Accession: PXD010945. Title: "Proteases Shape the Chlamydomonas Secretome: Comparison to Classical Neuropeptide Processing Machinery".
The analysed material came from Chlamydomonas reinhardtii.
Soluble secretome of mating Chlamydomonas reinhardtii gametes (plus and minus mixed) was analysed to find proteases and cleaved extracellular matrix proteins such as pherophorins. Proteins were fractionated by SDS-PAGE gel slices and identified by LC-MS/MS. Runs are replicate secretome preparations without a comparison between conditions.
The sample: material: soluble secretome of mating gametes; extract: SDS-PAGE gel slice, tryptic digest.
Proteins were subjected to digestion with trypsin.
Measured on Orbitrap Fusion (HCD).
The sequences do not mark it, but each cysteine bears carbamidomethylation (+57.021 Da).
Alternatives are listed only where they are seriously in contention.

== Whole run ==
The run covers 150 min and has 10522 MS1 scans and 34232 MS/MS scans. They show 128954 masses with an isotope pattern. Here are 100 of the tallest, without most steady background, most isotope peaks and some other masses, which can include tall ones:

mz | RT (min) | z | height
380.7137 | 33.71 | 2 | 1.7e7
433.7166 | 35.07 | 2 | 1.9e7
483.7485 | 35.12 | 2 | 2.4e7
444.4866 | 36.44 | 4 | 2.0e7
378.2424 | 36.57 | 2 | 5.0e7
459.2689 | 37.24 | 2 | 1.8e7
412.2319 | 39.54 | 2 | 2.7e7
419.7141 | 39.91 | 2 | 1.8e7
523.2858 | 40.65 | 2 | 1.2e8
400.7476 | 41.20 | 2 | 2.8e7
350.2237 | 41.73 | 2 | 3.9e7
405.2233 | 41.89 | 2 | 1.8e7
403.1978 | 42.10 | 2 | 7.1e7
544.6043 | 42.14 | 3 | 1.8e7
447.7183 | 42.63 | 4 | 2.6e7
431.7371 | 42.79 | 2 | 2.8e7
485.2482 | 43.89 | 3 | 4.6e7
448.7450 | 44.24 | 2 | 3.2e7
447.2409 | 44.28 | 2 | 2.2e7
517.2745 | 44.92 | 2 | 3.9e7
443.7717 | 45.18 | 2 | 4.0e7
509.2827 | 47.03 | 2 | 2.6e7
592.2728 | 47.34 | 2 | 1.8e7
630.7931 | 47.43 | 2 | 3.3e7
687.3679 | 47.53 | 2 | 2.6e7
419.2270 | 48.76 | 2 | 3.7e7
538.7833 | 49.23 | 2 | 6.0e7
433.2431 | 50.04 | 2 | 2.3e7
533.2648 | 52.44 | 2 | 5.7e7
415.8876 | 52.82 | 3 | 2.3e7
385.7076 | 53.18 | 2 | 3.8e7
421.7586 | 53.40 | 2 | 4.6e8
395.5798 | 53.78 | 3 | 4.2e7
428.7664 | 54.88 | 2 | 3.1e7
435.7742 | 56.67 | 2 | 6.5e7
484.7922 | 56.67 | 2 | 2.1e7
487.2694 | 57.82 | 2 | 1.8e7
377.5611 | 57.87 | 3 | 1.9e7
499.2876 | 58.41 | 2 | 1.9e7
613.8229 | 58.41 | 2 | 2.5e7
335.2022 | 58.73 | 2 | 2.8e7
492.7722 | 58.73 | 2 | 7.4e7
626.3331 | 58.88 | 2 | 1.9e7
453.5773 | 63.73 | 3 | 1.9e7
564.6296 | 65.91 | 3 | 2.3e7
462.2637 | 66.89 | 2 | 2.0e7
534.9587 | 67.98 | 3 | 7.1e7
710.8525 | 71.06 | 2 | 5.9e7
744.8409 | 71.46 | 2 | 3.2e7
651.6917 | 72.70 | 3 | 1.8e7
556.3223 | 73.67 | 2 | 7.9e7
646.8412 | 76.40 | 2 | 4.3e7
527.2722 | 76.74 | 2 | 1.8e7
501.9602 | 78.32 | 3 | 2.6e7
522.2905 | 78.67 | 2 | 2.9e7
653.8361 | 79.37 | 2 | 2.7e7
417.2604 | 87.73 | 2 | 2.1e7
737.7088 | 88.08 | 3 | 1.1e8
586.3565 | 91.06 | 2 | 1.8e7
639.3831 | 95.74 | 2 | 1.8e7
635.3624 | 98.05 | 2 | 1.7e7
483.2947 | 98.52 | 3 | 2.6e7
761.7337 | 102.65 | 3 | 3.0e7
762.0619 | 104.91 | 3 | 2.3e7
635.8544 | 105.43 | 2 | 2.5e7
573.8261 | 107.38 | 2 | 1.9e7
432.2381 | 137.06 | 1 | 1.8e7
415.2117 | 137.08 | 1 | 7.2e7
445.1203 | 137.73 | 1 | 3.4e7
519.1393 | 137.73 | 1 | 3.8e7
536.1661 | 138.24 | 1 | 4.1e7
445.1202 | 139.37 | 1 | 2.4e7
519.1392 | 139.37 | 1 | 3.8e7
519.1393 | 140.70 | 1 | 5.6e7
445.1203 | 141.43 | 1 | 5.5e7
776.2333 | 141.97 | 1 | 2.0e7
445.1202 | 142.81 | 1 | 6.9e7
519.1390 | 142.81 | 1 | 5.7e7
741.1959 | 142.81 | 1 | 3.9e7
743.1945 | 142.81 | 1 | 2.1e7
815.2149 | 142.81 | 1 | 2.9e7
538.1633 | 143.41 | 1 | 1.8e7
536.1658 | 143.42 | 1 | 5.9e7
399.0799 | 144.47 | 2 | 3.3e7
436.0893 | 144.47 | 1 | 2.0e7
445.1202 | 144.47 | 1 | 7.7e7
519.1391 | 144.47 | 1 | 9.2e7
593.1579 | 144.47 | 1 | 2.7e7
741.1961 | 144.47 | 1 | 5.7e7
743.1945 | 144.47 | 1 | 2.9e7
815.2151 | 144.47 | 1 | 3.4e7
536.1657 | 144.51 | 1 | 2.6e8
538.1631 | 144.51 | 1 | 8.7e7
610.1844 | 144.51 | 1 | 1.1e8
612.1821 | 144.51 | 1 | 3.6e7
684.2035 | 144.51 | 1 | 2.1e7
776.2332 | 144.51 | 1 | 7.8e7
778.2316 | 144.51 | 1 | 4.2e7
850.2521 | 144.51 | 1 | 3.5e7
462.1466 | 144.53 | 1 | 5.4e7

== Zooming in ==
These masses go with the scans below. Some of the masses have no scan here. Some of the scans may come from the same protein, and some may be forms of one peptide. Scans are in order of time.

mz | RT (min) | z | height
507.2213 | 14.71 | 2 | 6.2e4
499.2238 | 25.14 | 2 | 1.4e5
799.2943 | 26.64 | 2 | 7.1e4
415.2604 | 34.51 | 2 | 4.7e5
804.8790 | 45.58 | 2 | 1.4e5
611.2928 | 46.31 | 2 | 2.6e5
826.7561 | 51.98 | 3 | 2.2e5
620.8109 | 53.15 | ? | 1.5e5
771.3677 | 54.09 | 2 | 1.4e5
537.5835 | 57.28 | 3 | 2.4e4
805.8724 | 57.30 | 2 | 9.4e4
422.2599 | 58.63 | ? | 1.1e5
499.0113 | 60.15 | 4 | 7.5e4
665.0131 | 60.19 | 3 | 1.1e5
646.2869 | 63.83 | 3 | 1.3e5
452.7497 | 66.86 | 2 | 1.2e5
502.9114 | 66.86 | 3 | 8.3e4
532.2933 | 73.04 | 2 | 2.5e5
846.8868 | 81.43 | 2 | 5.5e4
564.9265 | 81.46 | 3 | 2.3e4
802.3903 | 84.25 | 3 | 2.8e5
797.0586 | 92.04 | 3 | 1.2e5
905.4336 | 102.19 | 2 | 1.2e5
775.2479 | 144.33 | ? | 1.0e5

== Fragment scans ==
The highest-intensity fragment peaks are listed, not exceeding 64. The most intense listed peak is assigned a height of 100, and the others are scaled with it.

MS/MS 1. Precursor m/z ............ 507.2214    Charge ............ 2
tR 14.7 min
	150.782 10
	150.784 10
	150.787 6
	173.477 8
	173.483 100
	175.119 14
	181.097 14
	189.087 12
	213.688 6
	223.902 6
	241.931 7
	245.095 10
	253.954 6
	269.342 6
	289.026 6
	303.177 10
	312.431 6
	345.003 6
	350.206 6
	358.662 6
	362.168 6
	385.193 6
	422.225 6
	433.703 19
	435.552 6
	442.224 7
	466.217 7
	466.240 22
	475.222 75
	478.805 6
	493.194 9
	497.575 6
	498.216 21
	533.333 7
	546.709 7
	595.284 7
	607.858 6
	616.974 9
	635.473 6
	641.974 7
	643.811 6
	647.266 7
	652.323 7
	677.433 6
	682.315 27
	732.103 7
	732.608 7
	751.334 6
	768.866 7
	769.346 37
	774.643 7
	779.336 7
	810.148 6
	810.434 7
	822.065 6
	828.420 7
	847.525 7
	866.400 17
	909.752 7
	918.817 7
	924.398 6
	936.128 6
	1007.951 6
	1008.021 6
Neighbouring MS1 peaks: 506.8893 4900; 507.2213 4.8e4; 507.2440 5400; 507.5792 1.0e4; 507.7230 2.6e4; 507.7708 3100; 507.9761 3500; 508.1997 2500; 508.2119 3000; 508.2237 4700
Ions assigned:
mz,ion
175.119,y1
181.097,b2-CH4SO
245.095,b2
303.177,y2
433.703,y7^2
466.240,y3
475.222,prec-CH4SO^2
498.216,prec-H2O^2
595.284,y4
647.266,b6-CH4SO
682.315,y5
751.334,y6-H2O
769.346,y6
866.400,y7
Likeliest peptide: M(ox)PSSEYQR
Match confidence: 0.99
Source protein: DNA sliding clamp PCNA (CHLRE_12g515850v5, A8JHX0)

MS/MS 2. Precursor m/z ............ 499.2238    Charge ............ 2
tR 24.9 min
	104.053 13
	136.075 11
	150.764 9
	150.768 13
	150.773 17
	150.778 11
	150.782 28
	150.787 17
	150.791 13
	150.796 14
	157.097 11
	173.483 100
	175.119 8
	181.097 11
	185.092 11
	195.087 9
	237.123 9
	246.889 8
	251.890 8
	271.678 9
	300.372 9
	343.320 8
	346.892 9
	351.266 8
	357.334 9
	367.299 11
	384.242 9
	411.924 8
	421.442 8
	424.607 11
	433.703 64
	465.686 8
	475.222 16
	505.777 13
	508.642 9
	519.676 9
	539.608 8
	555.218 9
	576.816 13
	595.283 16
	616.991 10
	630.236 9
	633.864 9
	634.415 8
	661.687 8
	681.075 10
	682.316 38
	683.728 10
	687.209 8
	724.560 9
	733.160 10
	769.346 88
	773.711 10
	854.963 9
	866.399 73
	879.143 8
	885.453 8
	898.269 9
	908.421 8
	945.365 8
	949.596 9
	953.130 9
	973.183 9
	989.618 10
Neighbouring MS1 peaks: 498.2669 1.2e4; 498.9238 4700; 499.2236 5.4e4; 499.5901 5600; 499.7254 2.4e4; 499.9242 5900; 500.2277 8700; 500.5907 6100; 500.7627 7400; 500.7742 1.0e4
Relative to scan 1, the neutral mass is about 16.00 Da lighter. The peaks in common include scan 1's y1, y4, y5, y6, y7 and y7^2.
Ions assigned:
mz,ion
104.053,Imm-M
136.075,Imm-Y
175.119,y1
433.703,y7^2
595.283,y4
682.316,y5
769.346,y6
866.399,y7
Likeliest peptide: MPSSEYQR
Match confidence: 0.99
Source protein: DNA sliding clamp PCNA (CHLRE_12g515850v5, A8JHX0)

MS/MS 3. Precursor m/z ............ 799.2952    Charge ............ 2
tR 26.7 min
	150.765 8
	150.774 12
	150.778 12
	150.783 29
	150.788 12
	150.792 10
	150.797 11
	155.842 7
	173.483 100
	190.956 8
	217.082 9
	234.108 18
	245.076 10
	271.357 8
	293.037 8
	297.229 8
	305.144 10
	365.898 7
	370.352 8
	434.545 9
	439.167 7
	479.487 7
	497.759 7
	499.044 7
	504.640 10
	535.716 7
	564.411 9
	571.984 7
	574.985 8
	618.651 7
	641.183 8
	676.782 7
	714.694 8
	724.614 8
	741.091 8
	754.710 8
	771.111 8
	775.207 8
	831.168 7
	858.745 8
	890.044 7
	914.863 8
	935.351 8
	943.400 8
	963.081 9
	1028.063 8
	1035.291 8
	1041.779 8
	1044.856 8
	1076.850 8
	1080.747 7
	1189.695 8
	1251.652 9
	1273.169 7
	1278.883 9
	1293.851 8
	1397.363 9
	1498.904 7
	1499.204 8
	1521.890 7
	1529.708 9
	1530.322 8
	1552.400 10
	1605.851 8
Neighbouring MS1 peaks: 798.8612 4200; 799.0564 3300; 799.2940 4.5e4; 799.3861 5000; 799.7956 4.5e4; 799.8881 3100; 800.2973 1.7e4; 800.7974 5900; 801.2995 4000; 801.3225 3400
Ions assigned:
mz,ion
217.082,y2-NH3
234.108,y2
305.144,y3
Likeliest peptide: IDDEDQM(ox)GEDEAQS
Match confidence: 0.60
Source protein: DNA sliding clamp PCNA (CHLRE_12g515850v5, A8JHX0), if the peptide is right

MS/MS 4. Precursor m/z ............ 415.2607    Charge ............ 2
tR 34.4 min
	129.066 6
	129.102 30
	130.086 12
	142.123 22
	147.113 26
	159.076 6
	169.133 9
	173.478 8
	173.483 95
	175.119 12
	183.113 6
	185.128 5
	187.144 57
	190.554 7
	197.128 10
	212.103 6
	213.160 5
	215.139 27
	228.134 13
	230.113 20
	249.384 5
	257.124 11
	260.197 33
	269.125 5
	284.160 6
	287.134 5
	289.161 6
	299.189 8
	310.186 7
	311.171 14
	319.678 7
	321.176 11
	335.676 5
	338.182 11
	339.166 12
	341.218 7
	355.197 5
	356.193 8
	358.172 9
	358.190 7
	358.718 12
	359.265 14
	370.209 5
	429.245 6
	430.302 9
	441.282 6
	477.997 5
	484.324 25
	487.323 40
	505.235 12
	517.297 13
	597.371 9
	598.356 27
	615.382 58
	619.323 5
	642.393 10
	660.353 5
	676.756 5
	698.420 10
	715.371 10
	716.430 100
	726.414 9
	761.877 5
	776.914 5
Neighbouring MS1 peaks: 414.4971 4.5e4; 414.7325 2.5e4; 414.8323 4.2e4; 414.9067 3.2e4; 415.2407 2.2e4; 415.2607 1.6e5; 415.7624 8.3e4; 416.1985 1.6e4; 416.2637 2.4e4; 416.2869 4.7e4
Ions assigned:
mz,ion
129.066,int(GA)
129.102,y1-H2O
130.086,y1-NH3
147.113,y1
187.144,a2
197.128,b2-H2O
212.103,int(TQ-H2O)
213.160,int(VL)
215.139,b2
228.134,int(GAV)
230.113,int(TQ)
257.124,int(QGA)
260.197,y2
269.125,int(TQG-H2O)
287.134,int(TQG)
341.218,int(GAVL)
356.193,int(QGAV)
358.172,int(TQGA)
358.718,y7^2
359.265,y3
430.302,y4
487.323,y5
598.356,y6-NH3
615.382,y6
698.420,y7-H2O
716.430,y7
Likeliest peptide: ITQGAVLK
Match confidence: 0.99
Source protein: DNA sliding clamp PCNA (CHLRE_12g515850v5, A8JHX0)

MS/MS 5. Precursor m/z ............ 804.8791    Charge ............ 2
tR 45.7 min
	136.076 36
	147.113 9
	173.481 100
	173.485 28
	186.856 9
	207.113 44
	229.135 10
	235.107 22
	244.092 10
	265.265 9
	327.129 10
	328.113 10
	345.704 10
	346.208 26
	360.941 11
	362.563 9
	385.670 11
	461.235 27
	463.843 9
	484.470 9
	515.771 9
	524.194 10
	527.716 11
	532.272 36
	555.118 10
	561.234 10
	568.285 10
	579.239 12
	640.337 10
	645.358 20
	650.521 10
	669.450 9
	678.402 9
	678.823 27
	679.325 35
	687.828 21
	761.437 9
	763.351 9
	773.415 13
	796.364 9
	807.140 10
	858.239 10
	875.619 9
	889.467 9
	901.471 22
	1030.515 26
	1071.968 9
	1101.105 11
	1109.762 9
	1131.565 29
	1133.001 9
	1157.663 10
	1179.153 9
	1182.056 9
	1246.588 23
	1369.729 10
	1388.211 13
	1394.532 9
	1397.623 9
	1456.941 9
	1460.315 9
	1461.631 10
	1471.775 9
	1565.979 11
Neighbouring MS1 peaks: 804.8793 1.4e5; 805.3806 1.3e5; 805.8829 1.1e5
Ions assigned:
mz,ion
136.076,Imm-Y
147.113,y1
207.113,a2
235.107,b2
244.092,int(QD)
346.208,y3
461.235,y4
532.272,y5
561.234,b5-H2O
579.239,b5
645.358,y6
678.823,y12-H2O^2
679.325,y12-H2O^2 M+1
687.828,y12^2
773.415,y7
796.364,prec-NH3^2
901.471,y8
1030.515,y9
1131.565,y10
1246.588,y11
Likeliest peptide: AYQDTEQQLADAQK
Match confidence: 0.99
Source protein: Prokaryotic-type class I peptide chain release factors domain-containing protein (CHLRE_16g673617v5, A0A2K3CVR4)

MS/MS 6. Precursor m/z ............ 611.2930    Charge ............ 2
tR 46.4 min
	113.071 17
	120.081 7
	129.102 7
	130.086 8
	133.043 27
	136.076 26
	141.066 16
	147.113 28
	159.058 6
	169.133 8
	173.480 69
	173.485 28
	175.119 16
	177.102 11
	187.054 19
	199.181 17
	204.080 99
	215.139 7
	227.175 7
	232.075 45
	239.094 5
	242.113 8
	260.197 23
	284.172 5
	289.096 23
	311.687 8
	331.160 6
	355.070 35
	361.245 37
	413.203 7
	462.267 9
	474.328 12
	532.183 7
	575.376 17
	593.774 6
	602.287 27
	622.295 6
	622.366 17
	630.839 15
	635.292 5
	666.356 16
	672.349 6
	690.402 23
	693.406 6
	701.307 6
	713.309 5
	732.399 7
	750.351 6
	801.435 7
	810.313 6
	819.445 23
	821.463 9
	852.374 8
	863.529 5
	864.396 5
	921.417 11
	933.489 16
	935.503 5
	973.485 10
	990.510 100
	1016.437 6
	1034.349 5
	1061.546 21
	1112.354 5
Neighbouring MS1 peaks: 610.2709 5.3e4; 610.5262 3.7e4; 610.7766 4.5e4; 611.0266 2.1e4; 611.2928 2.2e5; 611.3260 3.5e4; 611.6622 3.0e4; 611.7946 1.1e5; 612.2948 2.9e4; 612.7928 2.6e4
Ions assigned:
mz,ion
129.102,y1-H2O
130.086,y1-NH3
133.043,a1
147.113,y1
204.080,a2
215.139,int(TI)
232.075,b2
260.197,y2
289.096,b3
361.245,y3
474.328,y4
532.183,b5
575.376,y5
602.287,prec-H2O^2
690.402,y6
801.435,y7-H2O
819.445,y7
933.489,y8
973.485,y9-NH3
990.510,y9
1061.546,y10
Likeliest peptide: CAGNEDTITLK
Match confidence: 0.99
Source protein: DNA sliding clamp PCNA (CHLRE_12g515850v5, A8JHX0)
Probable co-eluting peptide: ADLGNGAQDGFR (2+), giving y1 175.119, y5 622.295, y7 750.351, y8 864.396, y9 921.417

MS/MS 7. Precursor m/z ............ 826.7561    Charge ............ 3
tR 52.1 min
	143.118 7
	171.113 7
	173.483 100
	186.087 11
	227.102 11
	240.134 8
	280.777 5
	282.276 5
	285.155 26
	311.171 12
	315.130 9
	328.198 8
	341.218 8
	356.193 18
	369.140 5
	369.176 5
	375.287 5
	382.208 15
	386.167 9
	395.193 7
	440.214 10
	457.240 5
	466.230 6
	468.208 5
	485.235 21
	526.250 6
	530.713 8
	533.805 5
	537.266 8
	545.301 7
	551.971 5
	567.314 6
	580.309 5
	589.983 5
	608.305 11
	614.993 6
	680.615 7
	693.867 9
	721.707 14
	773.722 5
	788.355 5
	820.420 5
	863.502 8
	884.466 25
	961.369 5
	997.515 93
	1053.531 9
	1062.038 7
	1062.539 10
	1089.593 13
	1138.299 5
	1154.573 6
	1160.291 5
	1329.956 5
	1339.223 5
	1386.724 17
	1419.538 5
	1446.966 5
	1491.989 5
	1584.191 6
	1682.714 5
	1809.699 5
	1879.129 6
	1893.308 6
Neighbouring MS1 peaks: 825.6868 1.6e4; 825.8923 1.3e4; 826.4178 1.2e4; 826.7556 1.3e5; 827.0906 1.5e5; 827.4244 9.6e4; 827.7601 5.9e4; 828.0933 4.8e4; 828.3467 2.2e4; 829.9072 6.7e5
Ions assigned:
mz,ion
143.118,a2
171.113,b2
186.087,int(NA)
227.102,int(EP)
240.134,int(PAA)
285.155,b3
311.171,int(PAAA)
315.130,int(NAE)
328.198,a4
341.218,y3
356.193,b4
369.176,int(EPAA)
382.208,int(PAAAA)
395.193,int(PEPA)
457.240,a5
466.230,int(PEPAA)
468.208,b5-NH3
485.235,b5
537.266,int(PEPAAA)
545.301,y10^2
567.314,y5
693.867,y13^2
863.502,y8
884.466,y18^2
997.515,y20^2
1053.531,y21-NH3^2
1062.038,y21^2
1062.539,y21^2 M+1
1089.593,y10
1154.573,y23^2
1386.724,y13
Likeliest peptide: AVNAEPEPAAAAPAEPEPAKPEPPK
Match confidence: 0.90
Source protein: NAD(P)-binding domain-containing protein (CHLRE_06g269050v5, A0A2K3DN68)

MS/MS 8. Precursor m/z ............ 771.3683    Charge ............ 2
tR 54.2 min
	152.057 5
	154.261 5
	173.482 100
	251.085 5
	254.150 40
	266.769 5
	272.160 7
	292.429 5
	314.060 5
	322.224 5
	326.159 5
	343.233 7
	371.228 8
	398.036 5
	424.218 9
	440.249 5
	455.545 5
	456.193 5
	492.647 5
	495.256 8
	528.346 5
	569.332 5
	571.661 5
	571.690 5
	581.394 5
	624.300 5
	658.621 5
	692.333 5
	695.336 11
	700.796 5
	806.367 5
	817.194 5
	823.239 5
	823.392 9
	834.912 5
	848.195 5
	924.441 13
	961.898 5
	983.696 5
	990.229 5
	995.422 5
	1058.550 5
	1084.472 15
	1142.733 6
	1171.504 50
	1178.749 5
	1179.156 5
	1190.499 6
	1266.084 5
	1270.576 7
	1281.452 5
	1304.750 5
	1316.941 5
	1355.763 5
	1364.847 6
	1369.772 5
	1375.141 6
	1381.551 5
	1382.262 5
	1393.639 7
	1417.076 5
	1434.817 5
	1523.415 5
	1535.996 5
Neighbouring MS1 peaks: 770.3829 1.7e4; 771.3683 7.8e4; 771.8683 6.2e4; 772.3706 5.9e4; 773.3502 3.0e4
Ions assigned:
mz,ion
254.150,b3-H2O
272.160,b3
343.233,a4
371.228,b4
424.218,y4
440.249,b5-H2O
495.256,y5
624.300,y6
692.333,y13^2
695.336,y7
806.367,y8-NH3
823.392,y8
924.441,y9
1084.472,y10
1171.504,y11
1270.576,y12
Likeliest peptide: ASLVSCTQAEAGGYK
Match confidence: 0.99
Source protein: Prokaryotic-type class I peptide chain release factors domain-containing protein (CHLRE_16g673617v5, A0A2K3CVR4)

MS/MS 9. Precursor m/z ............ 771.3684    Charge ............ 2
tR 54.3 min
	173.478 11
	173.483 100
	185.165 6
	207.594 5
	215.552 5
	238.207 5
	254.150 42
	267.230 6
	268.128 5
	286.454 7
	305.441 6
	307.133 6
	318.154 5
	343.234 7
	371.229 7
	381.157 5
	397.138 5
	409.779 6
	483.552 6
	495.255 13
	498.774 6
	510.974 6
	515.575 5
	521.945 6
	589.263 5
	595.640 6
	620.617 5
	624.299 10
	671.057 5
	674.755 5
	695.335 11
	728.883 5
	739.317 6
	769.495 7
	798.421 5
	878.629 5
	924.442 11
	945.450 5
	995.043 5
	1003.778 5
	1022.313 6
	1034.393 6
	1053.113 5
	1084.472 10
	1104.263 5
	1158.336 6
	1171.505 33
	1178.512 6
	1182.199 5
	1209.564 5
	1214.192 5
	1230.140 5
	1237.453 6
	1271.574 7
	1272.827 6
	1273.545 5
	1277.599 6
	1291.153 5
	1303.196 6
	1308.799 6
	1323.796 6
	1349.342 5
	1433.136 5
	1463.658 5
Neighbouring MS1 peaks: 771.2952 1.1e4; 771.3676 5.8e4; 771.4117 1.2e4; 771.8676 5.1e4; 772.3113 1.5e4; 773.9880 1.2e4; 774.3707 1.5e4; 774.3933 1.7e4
Same precursor as scan 8 and at about the same time. Recurring here: that scan's b4, y5, y6, y7, y9, y10 and y11.
Ions assigned:
mz,ion
254.150,b3-H2O
343.234,a4
371.229,b4
495.255,y5
624.299,y6
695.335,y7
924.442,y9
1084.472,y10
1171.505,y11
Likeliest peptide: ASLVSCTQAEAGGYK
Match confidence: 0.90
Source protein: Prokaryotic-type class I peptide chain release factors domain-containing protein (CHLRE_16g673617v5, A0A2K3CVR4)

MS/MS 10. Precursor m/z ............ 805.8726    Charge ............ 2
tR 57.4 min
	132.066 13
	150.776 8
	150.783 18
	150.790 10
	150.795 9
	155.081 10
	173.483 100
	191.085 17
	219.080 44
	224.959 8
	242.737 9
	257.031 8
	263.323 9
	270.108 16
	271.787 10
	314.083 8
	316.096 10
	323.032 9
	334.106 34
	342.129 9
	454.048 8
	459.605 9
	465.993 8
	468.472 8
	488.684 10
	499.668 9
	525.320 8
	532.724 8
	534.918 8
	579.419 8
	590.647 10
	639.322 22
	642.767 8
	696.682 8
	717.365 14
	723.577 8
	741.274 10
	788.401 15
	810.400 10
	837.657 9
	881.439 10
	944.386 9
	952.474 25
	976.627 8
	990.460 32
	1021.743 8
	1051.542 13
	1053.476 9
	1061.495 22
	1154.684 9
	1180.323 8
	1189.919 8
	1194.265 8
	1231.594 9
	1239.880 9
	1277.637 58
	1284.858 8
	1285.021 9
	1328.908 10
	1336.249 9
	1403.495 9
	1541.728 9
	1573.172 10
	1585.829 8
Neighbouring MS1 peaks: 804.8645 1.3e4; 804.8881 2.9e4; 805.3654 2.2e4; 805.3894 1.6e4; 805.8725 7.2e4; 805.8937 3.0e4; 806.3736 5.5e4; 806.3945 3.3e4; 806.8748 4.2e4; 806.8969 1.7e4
Ions assigned:
mz,ion
155.081,b2-CH4SO
191.085,a2
219.080,b2
270.108,b3-CH4SO
316.096,b3-H2O
334.106,b3
342.129,int(DPE)
639.322,y12^2
810.400,y7
881.439,y8
952.474,y9
1051.542,y10
1277.637,y12
Likeliest peptide: M(ox)ADPEVAASATEFQK
Match confidence: 0.90
Source protein: Prokaryotic-type class I peptide chain release factors domain-containing protein (CHLRE_16g673617v5, A0A2K3CVR4)

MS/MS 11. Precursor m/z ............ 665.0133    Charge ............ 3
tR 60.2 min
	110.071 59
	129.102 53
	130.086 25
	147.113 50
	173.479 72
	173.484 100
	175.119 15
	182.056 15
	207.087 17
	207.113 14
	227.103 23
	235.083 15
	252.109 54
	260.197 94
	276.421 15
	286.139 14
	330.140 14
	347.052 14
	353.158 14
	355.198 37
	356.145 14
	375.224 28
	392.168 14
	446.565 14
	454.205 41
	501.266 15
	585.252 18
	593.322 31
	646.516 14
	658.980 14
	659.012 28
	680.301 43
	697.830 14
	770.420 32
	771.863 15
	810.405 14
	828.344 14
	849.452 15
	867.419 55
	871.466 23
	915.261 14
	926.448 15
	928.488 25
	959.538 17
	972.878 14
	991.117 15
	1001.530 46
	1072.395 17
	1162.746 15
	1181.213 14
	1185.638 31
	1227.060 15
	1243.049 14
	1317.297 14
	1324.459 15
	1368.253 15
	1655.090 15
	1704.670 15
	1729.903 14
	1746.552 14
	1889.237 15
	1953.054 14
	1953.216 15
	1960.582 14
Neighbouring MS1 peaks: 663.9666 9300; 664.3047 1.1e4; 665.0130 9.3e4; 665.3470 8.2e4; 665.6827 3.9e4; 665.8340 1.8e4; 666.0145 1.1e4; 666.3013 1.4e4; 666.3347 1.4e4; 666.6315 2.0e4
Ions assigned:
mz,ion
110.071,Imm-H
129.102,y1-H2O
130.086,y1-NH3
147.113,y1
227.103,int(PE)
235.083,b2-NH3
252.109,b2
260.197,y2
353.158,b3
355.198,int(PEK)
356.145,int(PEE)
375.224,y3
454.205,b4
585.252,int(PEEQT)
593.322,y10^2
659.012,prec-H2O^3
680.301,b6
770.420,y13^2
867.419,b15^2
871.466,y15^2
928.488,y16^2
959.538,y8
1185.638,y10
Likeliest peptide: HNTTPEKPEEQTIIDLK
Match confidence: 0.99
Source protein: DNA sliding clamp PCNA (CHLRE_12g515850v5, A8JHX0)

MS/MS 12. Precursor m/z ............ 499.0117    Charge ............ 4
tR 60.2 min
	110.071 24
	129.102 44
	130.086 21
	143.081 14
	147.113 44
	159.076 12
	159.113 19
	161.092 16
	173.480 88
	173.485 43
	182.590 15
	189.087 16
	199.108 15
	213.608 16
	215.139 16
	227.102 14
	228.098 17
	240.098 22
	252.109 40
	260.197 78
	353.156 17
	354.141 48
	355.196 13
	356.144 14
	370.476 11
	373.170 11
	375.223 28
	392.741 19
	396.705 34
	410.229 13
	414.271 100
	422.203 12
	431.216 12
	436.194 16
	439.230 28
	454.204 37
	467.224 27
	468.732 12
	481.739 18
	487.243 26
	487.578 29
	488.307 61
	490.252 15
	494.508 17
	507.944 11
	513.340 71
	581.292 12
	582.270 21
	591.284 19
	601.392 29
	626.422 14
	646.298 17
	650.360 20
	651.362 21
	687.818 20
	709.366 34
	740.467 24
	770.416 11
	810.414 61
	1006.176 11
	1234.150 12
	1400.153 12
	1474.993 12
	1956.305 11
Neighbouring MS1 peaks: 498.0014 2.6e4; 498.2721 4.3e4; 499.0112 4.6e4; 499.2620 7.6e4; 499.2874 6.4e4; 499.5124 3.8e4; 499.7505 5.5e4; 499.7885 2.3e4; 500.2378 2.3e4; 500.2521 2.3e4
The same neutral mass as scan 11, at another charge and at about the same time. The peaks in common include scan 11's b2, b3, b4, y1, y2, y3 and y13^2.
Ions assigned:
mz,ion
110.071,Imm-H
129.102,y1-H2O
130.086,y1-NH3
147.113,y1
252.109,b2
260.197,y2
353.156,b3
355.196,int(PEK)
356.144,int(PEE)
375.223,y3
436.194,b4-H2O
454.204,b4
488.307,y4
494.508,prec-H2O^4
581.292,int(PEKPE)
582.270,b10^2
601.392,y5
646.298,b11^2
687.818,b12-H2O^2
770.416,y13^2
Likeliest peptide: HNTTPEKPEEQTIIDLK
Match confidence: 0.99
Source protein: DNA sliding clamp PCNA (CHLRE_12g515850v5, A8JHX0)
Probable co-eluting peptide: EQNIVPGIK (2+), giving y4 414.271, y5 513.340, y6 626.422, y7 740.467

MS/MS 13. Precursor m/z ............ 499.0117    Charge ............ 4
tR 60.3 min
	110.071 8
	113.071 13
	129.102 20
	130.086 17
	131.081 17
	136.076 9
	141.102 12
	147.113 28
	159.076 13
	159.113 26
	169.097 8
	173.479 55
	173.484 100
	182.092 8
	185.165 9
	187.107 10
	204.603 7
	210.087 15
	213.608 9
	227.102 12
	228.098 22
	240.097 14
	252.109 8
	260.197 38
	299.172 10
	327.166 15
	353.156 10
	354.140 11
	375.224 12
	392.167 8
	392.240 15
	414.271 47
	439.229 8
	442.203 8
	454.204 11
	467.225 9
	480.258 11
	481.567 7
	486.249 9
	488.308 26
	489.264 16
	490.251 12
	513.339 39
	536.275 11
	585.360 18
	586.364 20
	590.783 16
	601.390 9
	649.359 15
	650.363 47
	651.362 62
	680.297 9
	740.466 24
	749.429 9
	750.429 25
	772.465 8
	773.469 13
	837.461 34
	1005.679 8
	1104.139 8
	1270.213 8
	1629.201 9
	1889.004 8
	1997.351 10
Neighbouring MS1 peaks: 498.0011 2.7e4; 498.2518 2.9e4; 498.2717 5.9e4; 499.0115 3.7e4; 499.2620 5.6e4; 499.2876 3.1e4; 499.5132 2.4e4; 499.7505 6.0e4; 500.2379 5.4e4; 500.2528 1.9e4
Same precursor as scan 12 and at about the same time. Shared peaks include that scan's b2, b3, b4, y1, y2, y3, y4 and y5.
Ions assigned:
mz,ion
110.071,Imm-H
129.102,y1-H2O
130.086,y1-NH3
147.113,y1
252.109,b2
260.197,y2
353.156,b3
375.224,y3
454.204,b4
488.308,y4
601.390,y5
680.297,b6
Likeliest peptide: HNTTPEKPEEQTIIDLK
Match confidence: 0.99
Source protein: DNA sliding clamp PCNA (CHLRE_12g515850v5, A8JHX0)

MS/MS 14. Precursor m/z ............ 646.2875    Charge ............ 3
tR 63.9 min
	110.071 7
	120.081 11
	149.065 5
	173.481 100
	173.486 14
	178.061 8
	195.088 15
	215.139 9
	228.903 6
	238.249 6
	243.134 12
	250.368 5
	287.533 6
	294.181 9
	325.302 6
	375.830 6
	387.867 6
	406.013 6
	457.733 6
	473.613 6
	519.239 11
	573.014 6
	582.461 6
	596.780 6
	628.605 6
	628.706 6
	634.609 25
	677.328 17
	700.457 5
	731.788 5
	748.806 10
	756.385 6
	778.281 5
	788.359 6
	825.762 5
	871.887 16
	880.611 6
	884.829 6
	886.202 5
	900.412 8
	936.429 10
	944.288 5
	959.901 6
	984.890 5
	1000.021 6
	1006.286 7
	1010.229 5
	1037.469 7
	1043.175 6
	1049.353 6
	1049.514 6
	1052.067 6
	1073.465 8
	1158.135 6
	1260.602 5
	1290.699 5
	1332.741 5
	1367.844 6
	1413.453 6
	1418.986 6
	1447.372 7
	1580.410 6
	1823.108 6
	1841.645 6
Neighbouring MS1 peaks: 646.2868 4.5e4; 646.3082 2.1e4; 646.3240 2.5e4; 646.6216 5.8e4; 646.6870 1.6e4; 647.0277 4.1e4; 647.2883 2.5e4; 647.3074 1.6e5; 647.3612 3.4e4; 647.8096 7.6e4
Ions assigned:
mz,ion
110.071,Imm-H
120.081,Imm-F
195.088,b2
294.181,y2
519.239,y8^2
748.806,b13^2
871.887,y14^2
900.412,y7
1037.469,y8
Likeliest peptide: GHGEYNEIHSEQDFFK
Match confidence: 0.90
Source protein: Thioredoxin domain-containing protein (CHLRE_01g037800v5, A8HMA7)

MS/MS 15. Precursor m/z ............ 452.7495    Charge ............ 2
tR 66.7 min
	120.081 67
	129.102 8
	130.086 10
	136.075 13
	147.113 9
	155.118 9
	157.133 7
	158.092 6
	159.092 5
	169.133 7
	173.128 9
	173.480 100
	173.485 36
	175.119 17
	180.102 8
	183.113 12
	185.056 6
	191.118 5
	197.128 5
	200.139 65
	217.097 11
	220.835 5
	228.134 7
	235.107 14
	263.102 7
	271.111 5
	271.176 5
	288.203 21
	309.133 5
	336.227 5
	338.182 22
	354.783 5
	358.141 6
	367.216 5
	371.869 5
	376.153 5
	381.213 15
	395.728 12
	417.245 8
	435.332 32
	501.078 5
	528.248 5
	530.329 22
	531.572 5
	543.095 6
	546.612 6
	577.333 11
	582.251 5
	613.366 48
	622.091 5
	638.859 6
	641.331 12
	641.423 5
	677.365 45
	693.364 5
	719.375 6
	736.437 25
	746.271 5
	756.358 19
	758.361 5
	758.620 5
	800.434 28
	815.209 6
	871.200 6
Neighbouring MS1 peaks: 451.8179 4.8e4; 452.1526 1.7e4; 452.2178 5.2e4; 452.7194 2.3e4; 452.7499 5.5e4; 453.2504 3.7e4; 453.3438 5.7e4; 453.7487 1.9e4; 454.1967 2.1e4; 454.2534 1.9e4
Ions assigned:
mz,ion
158.092,y1-NH3
175.119,y1
200.139,a2
228.134,b2
271.176,y2-NH3
288.203,y2
358.141,b3-NH3
395.728,y6^2
417.245,y3
530.329,y4
613.366,y5-CH4SO
677.365,y5
Likeliest peptide: NIM(ox)LEIR
Match confidence: 0.99
Source protein: Prokaryotic-type class I peptide chain release factors domain-containing protein (CHLRE_16g673617v5, A0A2K3CVR4)

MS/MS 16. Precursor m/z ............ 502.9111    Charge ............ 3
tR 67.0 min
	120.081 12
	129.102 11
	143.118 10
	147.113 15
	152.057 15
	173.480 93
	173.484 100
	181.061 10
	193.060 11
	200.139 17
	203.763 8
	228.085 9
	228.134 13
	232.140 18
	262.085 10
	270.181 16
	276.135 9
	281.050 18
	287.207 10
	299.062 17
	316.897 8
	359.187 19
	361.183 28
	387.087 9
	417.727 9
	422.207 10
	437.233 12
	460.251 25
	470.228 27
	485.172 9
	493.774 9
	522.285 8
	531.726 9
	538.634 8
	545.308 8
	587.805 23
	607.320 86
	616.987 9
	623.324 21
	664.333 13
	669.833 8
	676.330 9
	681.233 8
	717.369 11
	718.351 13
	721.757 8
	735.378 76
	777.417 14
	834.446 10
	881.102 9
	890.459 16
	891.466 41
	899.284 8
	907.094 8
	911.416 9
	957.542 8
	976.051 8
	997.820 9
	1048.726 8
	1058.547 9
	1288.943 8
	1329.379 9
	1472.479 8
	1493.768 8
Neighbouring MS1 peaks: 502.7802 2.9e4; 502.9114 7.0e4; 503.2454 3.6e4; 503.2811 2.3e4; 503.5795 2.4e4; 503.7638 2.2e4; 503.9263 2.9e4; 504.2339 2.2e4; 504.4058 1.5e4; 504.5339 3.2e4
Ions assigned:
mz,ion
120.081,Imm-F
129.102,y1-H2O
147.113,y1
262.085,b2
437.233,y7^2
493.774,y8^2
522.285,y9^2
587.805,y10^2
623.324,y11^2
Likeliest peptide: NM(ox)AMGIHFQNLSK
Match confidence: 0.90
Source protein: DNA sliding clamp PCNA (CHLRE_12g515850v5, A8JHX0)

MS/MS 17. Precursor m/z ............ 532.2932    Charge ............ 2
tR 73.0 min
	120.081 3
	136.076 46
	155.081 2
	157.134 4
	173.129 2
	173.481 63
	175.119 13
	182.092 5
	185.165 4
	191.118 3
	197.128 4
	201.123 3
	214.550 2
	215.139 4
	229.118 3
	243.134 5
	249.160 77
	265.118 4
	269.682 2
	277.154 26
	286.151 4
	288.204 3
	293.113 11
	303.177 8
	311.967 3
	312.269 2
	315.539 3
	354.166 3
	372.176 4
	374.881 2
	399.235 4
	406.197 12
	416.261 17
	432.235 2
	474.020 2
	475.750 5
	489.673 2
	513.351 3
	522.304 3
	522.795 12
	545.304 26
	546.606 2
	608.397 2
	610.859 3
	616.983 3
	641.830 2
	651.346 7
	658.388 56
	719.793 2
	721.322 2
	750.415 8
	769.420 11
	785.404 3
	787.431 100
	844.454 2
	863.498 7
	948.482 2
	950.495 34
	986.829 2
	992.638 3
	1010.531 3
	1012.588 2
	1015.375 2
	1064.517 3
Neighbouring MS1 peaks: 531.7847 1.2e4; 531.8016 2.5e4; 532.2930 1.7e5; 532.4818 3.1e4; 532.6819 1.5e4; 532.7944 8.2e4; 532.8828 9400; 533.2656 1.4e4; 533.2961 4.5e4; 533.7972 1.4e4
Ions assigned:
mz,ion
136.076,Imm-Y
175.119,y1
215.139,int(EL-CO)
243.134,int(EL)
249.160,a2
265.118,int(YE-CO)
277.154,b2
286.151,y2-NH3
293.113,int(YE)
303.177,y2
354.166,int(ELE-H2O)
372.176,int(ELE)
399.235,y3-NH3
406.197,b3
416.261,y3
475.750,y7^2
545.304,y4
658.388,y5
769.420,y6-H2O
787.431,y6
950.495,y7
Likeliest peptide: LYELELQR
Match confidence: 0.99
Source protein: Prokaryotic-type class I peptide chain release factors domain-containing protein (CHLRE_16g673617v5, A0A2K3CVR4)

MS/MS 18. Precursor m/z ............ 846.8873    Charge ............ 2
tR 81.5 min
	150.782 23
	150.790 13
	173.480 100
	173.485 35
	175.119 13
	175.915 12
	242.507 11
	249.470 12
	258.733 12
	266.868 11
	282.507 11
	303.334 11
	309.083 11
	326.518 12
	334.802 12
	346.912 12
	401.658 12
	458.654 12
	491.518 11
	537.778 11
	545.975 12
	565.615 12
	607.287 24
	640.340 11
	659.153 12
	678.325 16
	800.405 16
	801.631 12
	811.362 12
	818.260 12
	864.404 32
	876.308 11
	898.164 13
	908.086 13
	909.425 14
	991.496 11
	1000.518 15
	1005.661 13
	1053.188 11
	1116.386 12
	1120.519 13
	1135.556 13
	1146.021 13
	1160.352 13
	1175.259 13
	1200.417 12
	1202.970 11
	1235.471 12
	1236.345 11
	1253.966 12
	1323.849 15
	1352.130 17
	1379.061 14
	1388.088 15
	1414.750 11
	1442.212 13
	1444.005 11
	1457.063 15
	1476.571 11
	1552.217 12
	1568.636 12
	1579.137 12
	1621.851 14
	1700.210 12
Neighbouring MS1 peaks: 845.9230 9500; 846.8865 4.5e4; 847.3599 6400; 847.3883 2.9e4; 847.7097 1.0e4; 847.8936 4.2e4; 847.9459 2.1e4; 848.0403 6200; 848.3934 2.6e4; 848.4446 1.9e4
Ions assigned:
mz,ion
175.119,y1
607.287,y5
678.325,y6
800.405,y7-CH4SO
811.362,y16^2
864.404,y7
1000.518,y9-CH4SO
1135.556,y10
Likeliest peptide: AGAGGDEASIWAGDLM(ox)R
Match confidence: 0.90
Source protein: Prokaryotic-type class I peptide chain release factors domain-containing protein (CHLRE_16g673617v5, A0A2K3CVR4)

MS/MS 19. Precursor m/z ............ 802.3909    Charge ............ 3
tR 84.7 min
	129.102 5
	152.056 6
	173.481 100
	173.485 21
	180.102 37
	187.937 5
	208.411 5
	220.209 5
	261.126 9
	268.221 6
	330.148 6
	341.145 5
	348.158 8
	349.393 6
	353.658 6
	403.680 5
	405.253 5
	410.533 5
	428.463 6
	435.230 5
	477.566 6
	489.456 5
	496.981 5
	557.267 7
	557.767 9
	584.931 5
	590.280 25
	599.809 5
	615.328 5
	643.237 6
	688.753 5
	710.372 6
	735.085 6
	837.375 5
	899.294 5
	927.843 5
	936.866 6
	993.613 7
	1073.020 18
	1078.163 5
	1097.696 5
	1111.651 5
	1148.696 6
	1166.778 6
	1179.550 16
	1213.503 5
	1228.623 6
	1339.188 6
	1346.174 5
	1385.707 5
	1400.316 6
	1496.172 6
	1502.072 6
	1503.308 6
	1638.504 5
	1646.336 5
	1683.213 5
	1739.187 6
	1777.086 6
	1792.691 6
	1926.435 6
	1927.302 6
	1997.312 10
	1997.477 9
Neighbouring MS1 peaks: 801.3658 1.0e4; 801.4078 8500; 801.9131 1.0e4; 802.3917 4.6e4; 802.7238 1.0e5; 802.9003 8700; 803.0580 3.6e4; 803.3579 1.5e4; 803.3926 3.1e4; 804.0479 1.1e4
Ions assigned:
mz,ion
129.102,y1-H2O
261.126,b2
330.148,b3-H2O
348.158,b3
557.267,b10^2
557.767,b10^2 M+1
590.280,b5
710.372,y6
1073.020,y19^2
1179.550,y10
Likeliest peptide: LM(ox)SIESEHLGIPDQEYSAEIK
Match confidence: 0.90
Source protein: DNA sliding clamp PCNA (CHLRE_12g515850v5, A8JHX0)

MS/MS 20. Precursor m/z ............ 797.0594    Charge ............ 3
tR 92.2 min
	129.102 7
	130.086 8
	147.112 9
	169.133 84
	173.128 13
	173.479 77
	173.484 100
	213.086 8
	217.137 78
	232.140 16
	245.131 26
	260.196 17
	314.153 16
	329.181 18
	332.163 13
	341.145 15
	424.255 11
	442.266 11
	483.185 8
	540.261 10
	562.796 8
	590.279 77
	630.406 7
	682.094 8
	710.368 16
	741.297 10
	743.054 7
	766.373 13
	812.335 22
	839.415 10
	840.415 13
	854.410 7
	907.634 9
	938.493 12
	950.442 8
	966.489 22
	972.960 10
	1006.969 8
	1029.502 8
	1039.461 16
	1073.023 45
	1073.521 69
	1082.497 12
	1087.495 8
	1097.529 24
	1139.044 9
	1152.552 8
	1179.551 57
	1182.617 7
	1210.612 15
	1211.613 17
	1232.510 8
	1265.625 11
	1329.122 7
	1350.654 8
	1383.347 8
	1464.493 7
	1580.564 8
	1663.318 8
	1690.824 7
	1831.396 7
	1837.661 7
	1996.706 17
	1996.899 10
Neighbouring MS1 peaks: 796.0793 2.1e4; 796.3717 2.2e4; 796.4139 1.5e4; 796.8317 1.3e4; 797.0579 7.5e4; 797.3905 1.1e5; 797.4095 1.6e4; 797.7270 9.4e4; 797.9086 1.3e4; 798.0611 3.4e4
Compared with scan 19, this peptide measures about 15.99 Da lighter. The peaks in common include scan 19's y6, y10 and y19^2. Moved by the same mass: scan 19's b2 to 245.131, b3 to 332.163.
Ions assigned:
mz,ion
129.102,y1-H2O
130.086,y1-NH3
147.112,y1
217.137,a2
245.131,b2
260.196,y2
314.153,b3-H2O
332.163,b3
341.145,int(PDQ)
442.266,y4-H2O
483.185,int(ESEH)
540.261,b10-H2O^2
590.279,y10^2
710.368,y6
839.415,y7
950.442,y8-NH3
972.960,y17^2
1029.502,y18^2
1073.023,y19^2
1073.521,y19^2 M+1
1082.497,y9
1097.529,b10
1179.551,y10
1182.617,a11
1210.612,b11
1211.613,b11 M+1
Likeliest peptide: LMSIESEHLGIPDQEYSAEIK
Match confidence: 0.99
Source protein: DNA sliding clamp PCNA (CHLRE_12g515850v5, A8JHX0)

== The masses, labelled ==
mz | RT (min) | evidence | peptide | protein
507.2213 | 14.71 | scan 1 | M(ox)PSSEYQR | DNA sliding clamp PCNA (A8JHX0)
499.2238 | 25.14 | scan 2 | MPSSEYQR | DNA sliding clamp PCNA (A8JHX0)
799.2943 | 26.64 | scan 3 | IDDEDQM(ox)GEDEAQS (uncertain) | DNA sliding clamp PCNA (A8JHX0), if the peptide is right
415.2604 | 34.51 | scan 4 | ITQGAVLK | DNA sliding clamp PCNA (A8JHX0)
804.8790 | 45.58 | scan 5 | AYQDTEQQLADAQK | Prokaryotic-type class I peptide chain release factors domain-containing protein (A0A2K3CVR4)
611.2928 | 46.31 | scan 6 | CAGNEDTITLK | DNA sliding clamp PCNA (A8JHX0)
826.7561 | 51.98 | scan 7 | AVNAEPEPAAAAPAEPEPAKPEPPK | NAD(P)-binding domain-containing protein (A0A2K3DN68)
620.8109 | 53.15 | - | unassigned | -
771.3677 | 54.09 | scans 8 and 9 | ASLVSCTQAEAGGYK | Prokaryotic-type class I peptide chain release factors domain-containing protein (A0A2K3CVR4)
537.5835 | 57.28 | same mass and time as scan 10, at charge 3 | M(ox)ADPEVAASATEFQK | Prokaryotic-type class I peptide chain release factors domain-containing protein (A0A2K3CVR4)
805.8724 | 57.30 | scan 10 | M(ox)ADPEVAASATEFQK | Prokaryotic-type class I peptide chain release factors domain-containing protein (A0A2K3CVR4)
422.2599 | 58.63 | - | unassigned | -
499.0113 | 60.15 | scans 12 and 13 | HNTTPEKPEEQTIIDLK | DNA sliding clamp PCNA (A8JHX0)
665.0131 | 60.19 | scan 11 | HNTTPEKPEEQTIIDLK | DNA sliding clamp PCNA (A8JHX0)
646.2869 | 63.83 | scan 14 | GHGEYNEIHSEQDFFK | Thioredoxin domain-containing protein (A8HMA7)
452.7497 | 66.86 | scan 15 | NIM(ox)LEIR | Prokaryotic-type class I peptide chain release factors domain-containing protein (A0A2K3CVR4)
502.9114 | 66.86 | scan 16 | NM(ox)AMGIHFQNLSK | DNA sliding clamp PCNA (A8JHX0)
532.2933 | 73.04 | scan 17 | LYELELQR | Prokaryotic-type class I peptide chain release factors domain-containing protein (A0A2K3CVR4)
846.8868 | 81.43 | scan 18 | AGAGGDEASIWAGDLM(ox)R | Prokaryotic-type class I peptide chain release factors domain-containing protein (A0A2K3CVR4)
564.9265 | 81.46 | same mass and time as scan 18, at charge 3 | AGAGGDEASIWAGDLM(ox)R | Prokaryotic-type class I peptide chain release factors domain-containing protein (A0A2K3CVR4)
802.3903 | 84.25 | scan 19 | LM(ox)SIESEHLGIPDQEYSAEIK | DNA sliding clamp PCNA (A8JHX0)
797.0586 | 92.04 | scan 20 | LMSIESEHLGIPDQEYSAEIK | DNA sliding clamp PCNA (A8JHX0)
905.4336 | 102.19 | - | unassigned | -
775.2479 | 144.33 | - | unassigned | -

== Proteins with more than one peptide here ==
- Scans 1, 2, 4, 6, 11, 12, 13, 16, 19 and 20: 6 peptides of DNA sliding clamp PCNA (CHLRE_12g515850v5, A8JHX0). These scans cover residues 6-13, 65-77, 81-91, 118-146 and 184-200 of its 268 residues. Scan 3 may belong here too.
- Scans 5, 8, 9, 10, 15, 17 and 18: 6 peptides of Prokaryotic-type class I peptide chain release factors domain-containing protein (CHLRE_16g673617v5, A0A2K3CVR4). These scans cover residues 19-33, 50-63, 111-134, 147-161 and 278-285 of its 361 residues.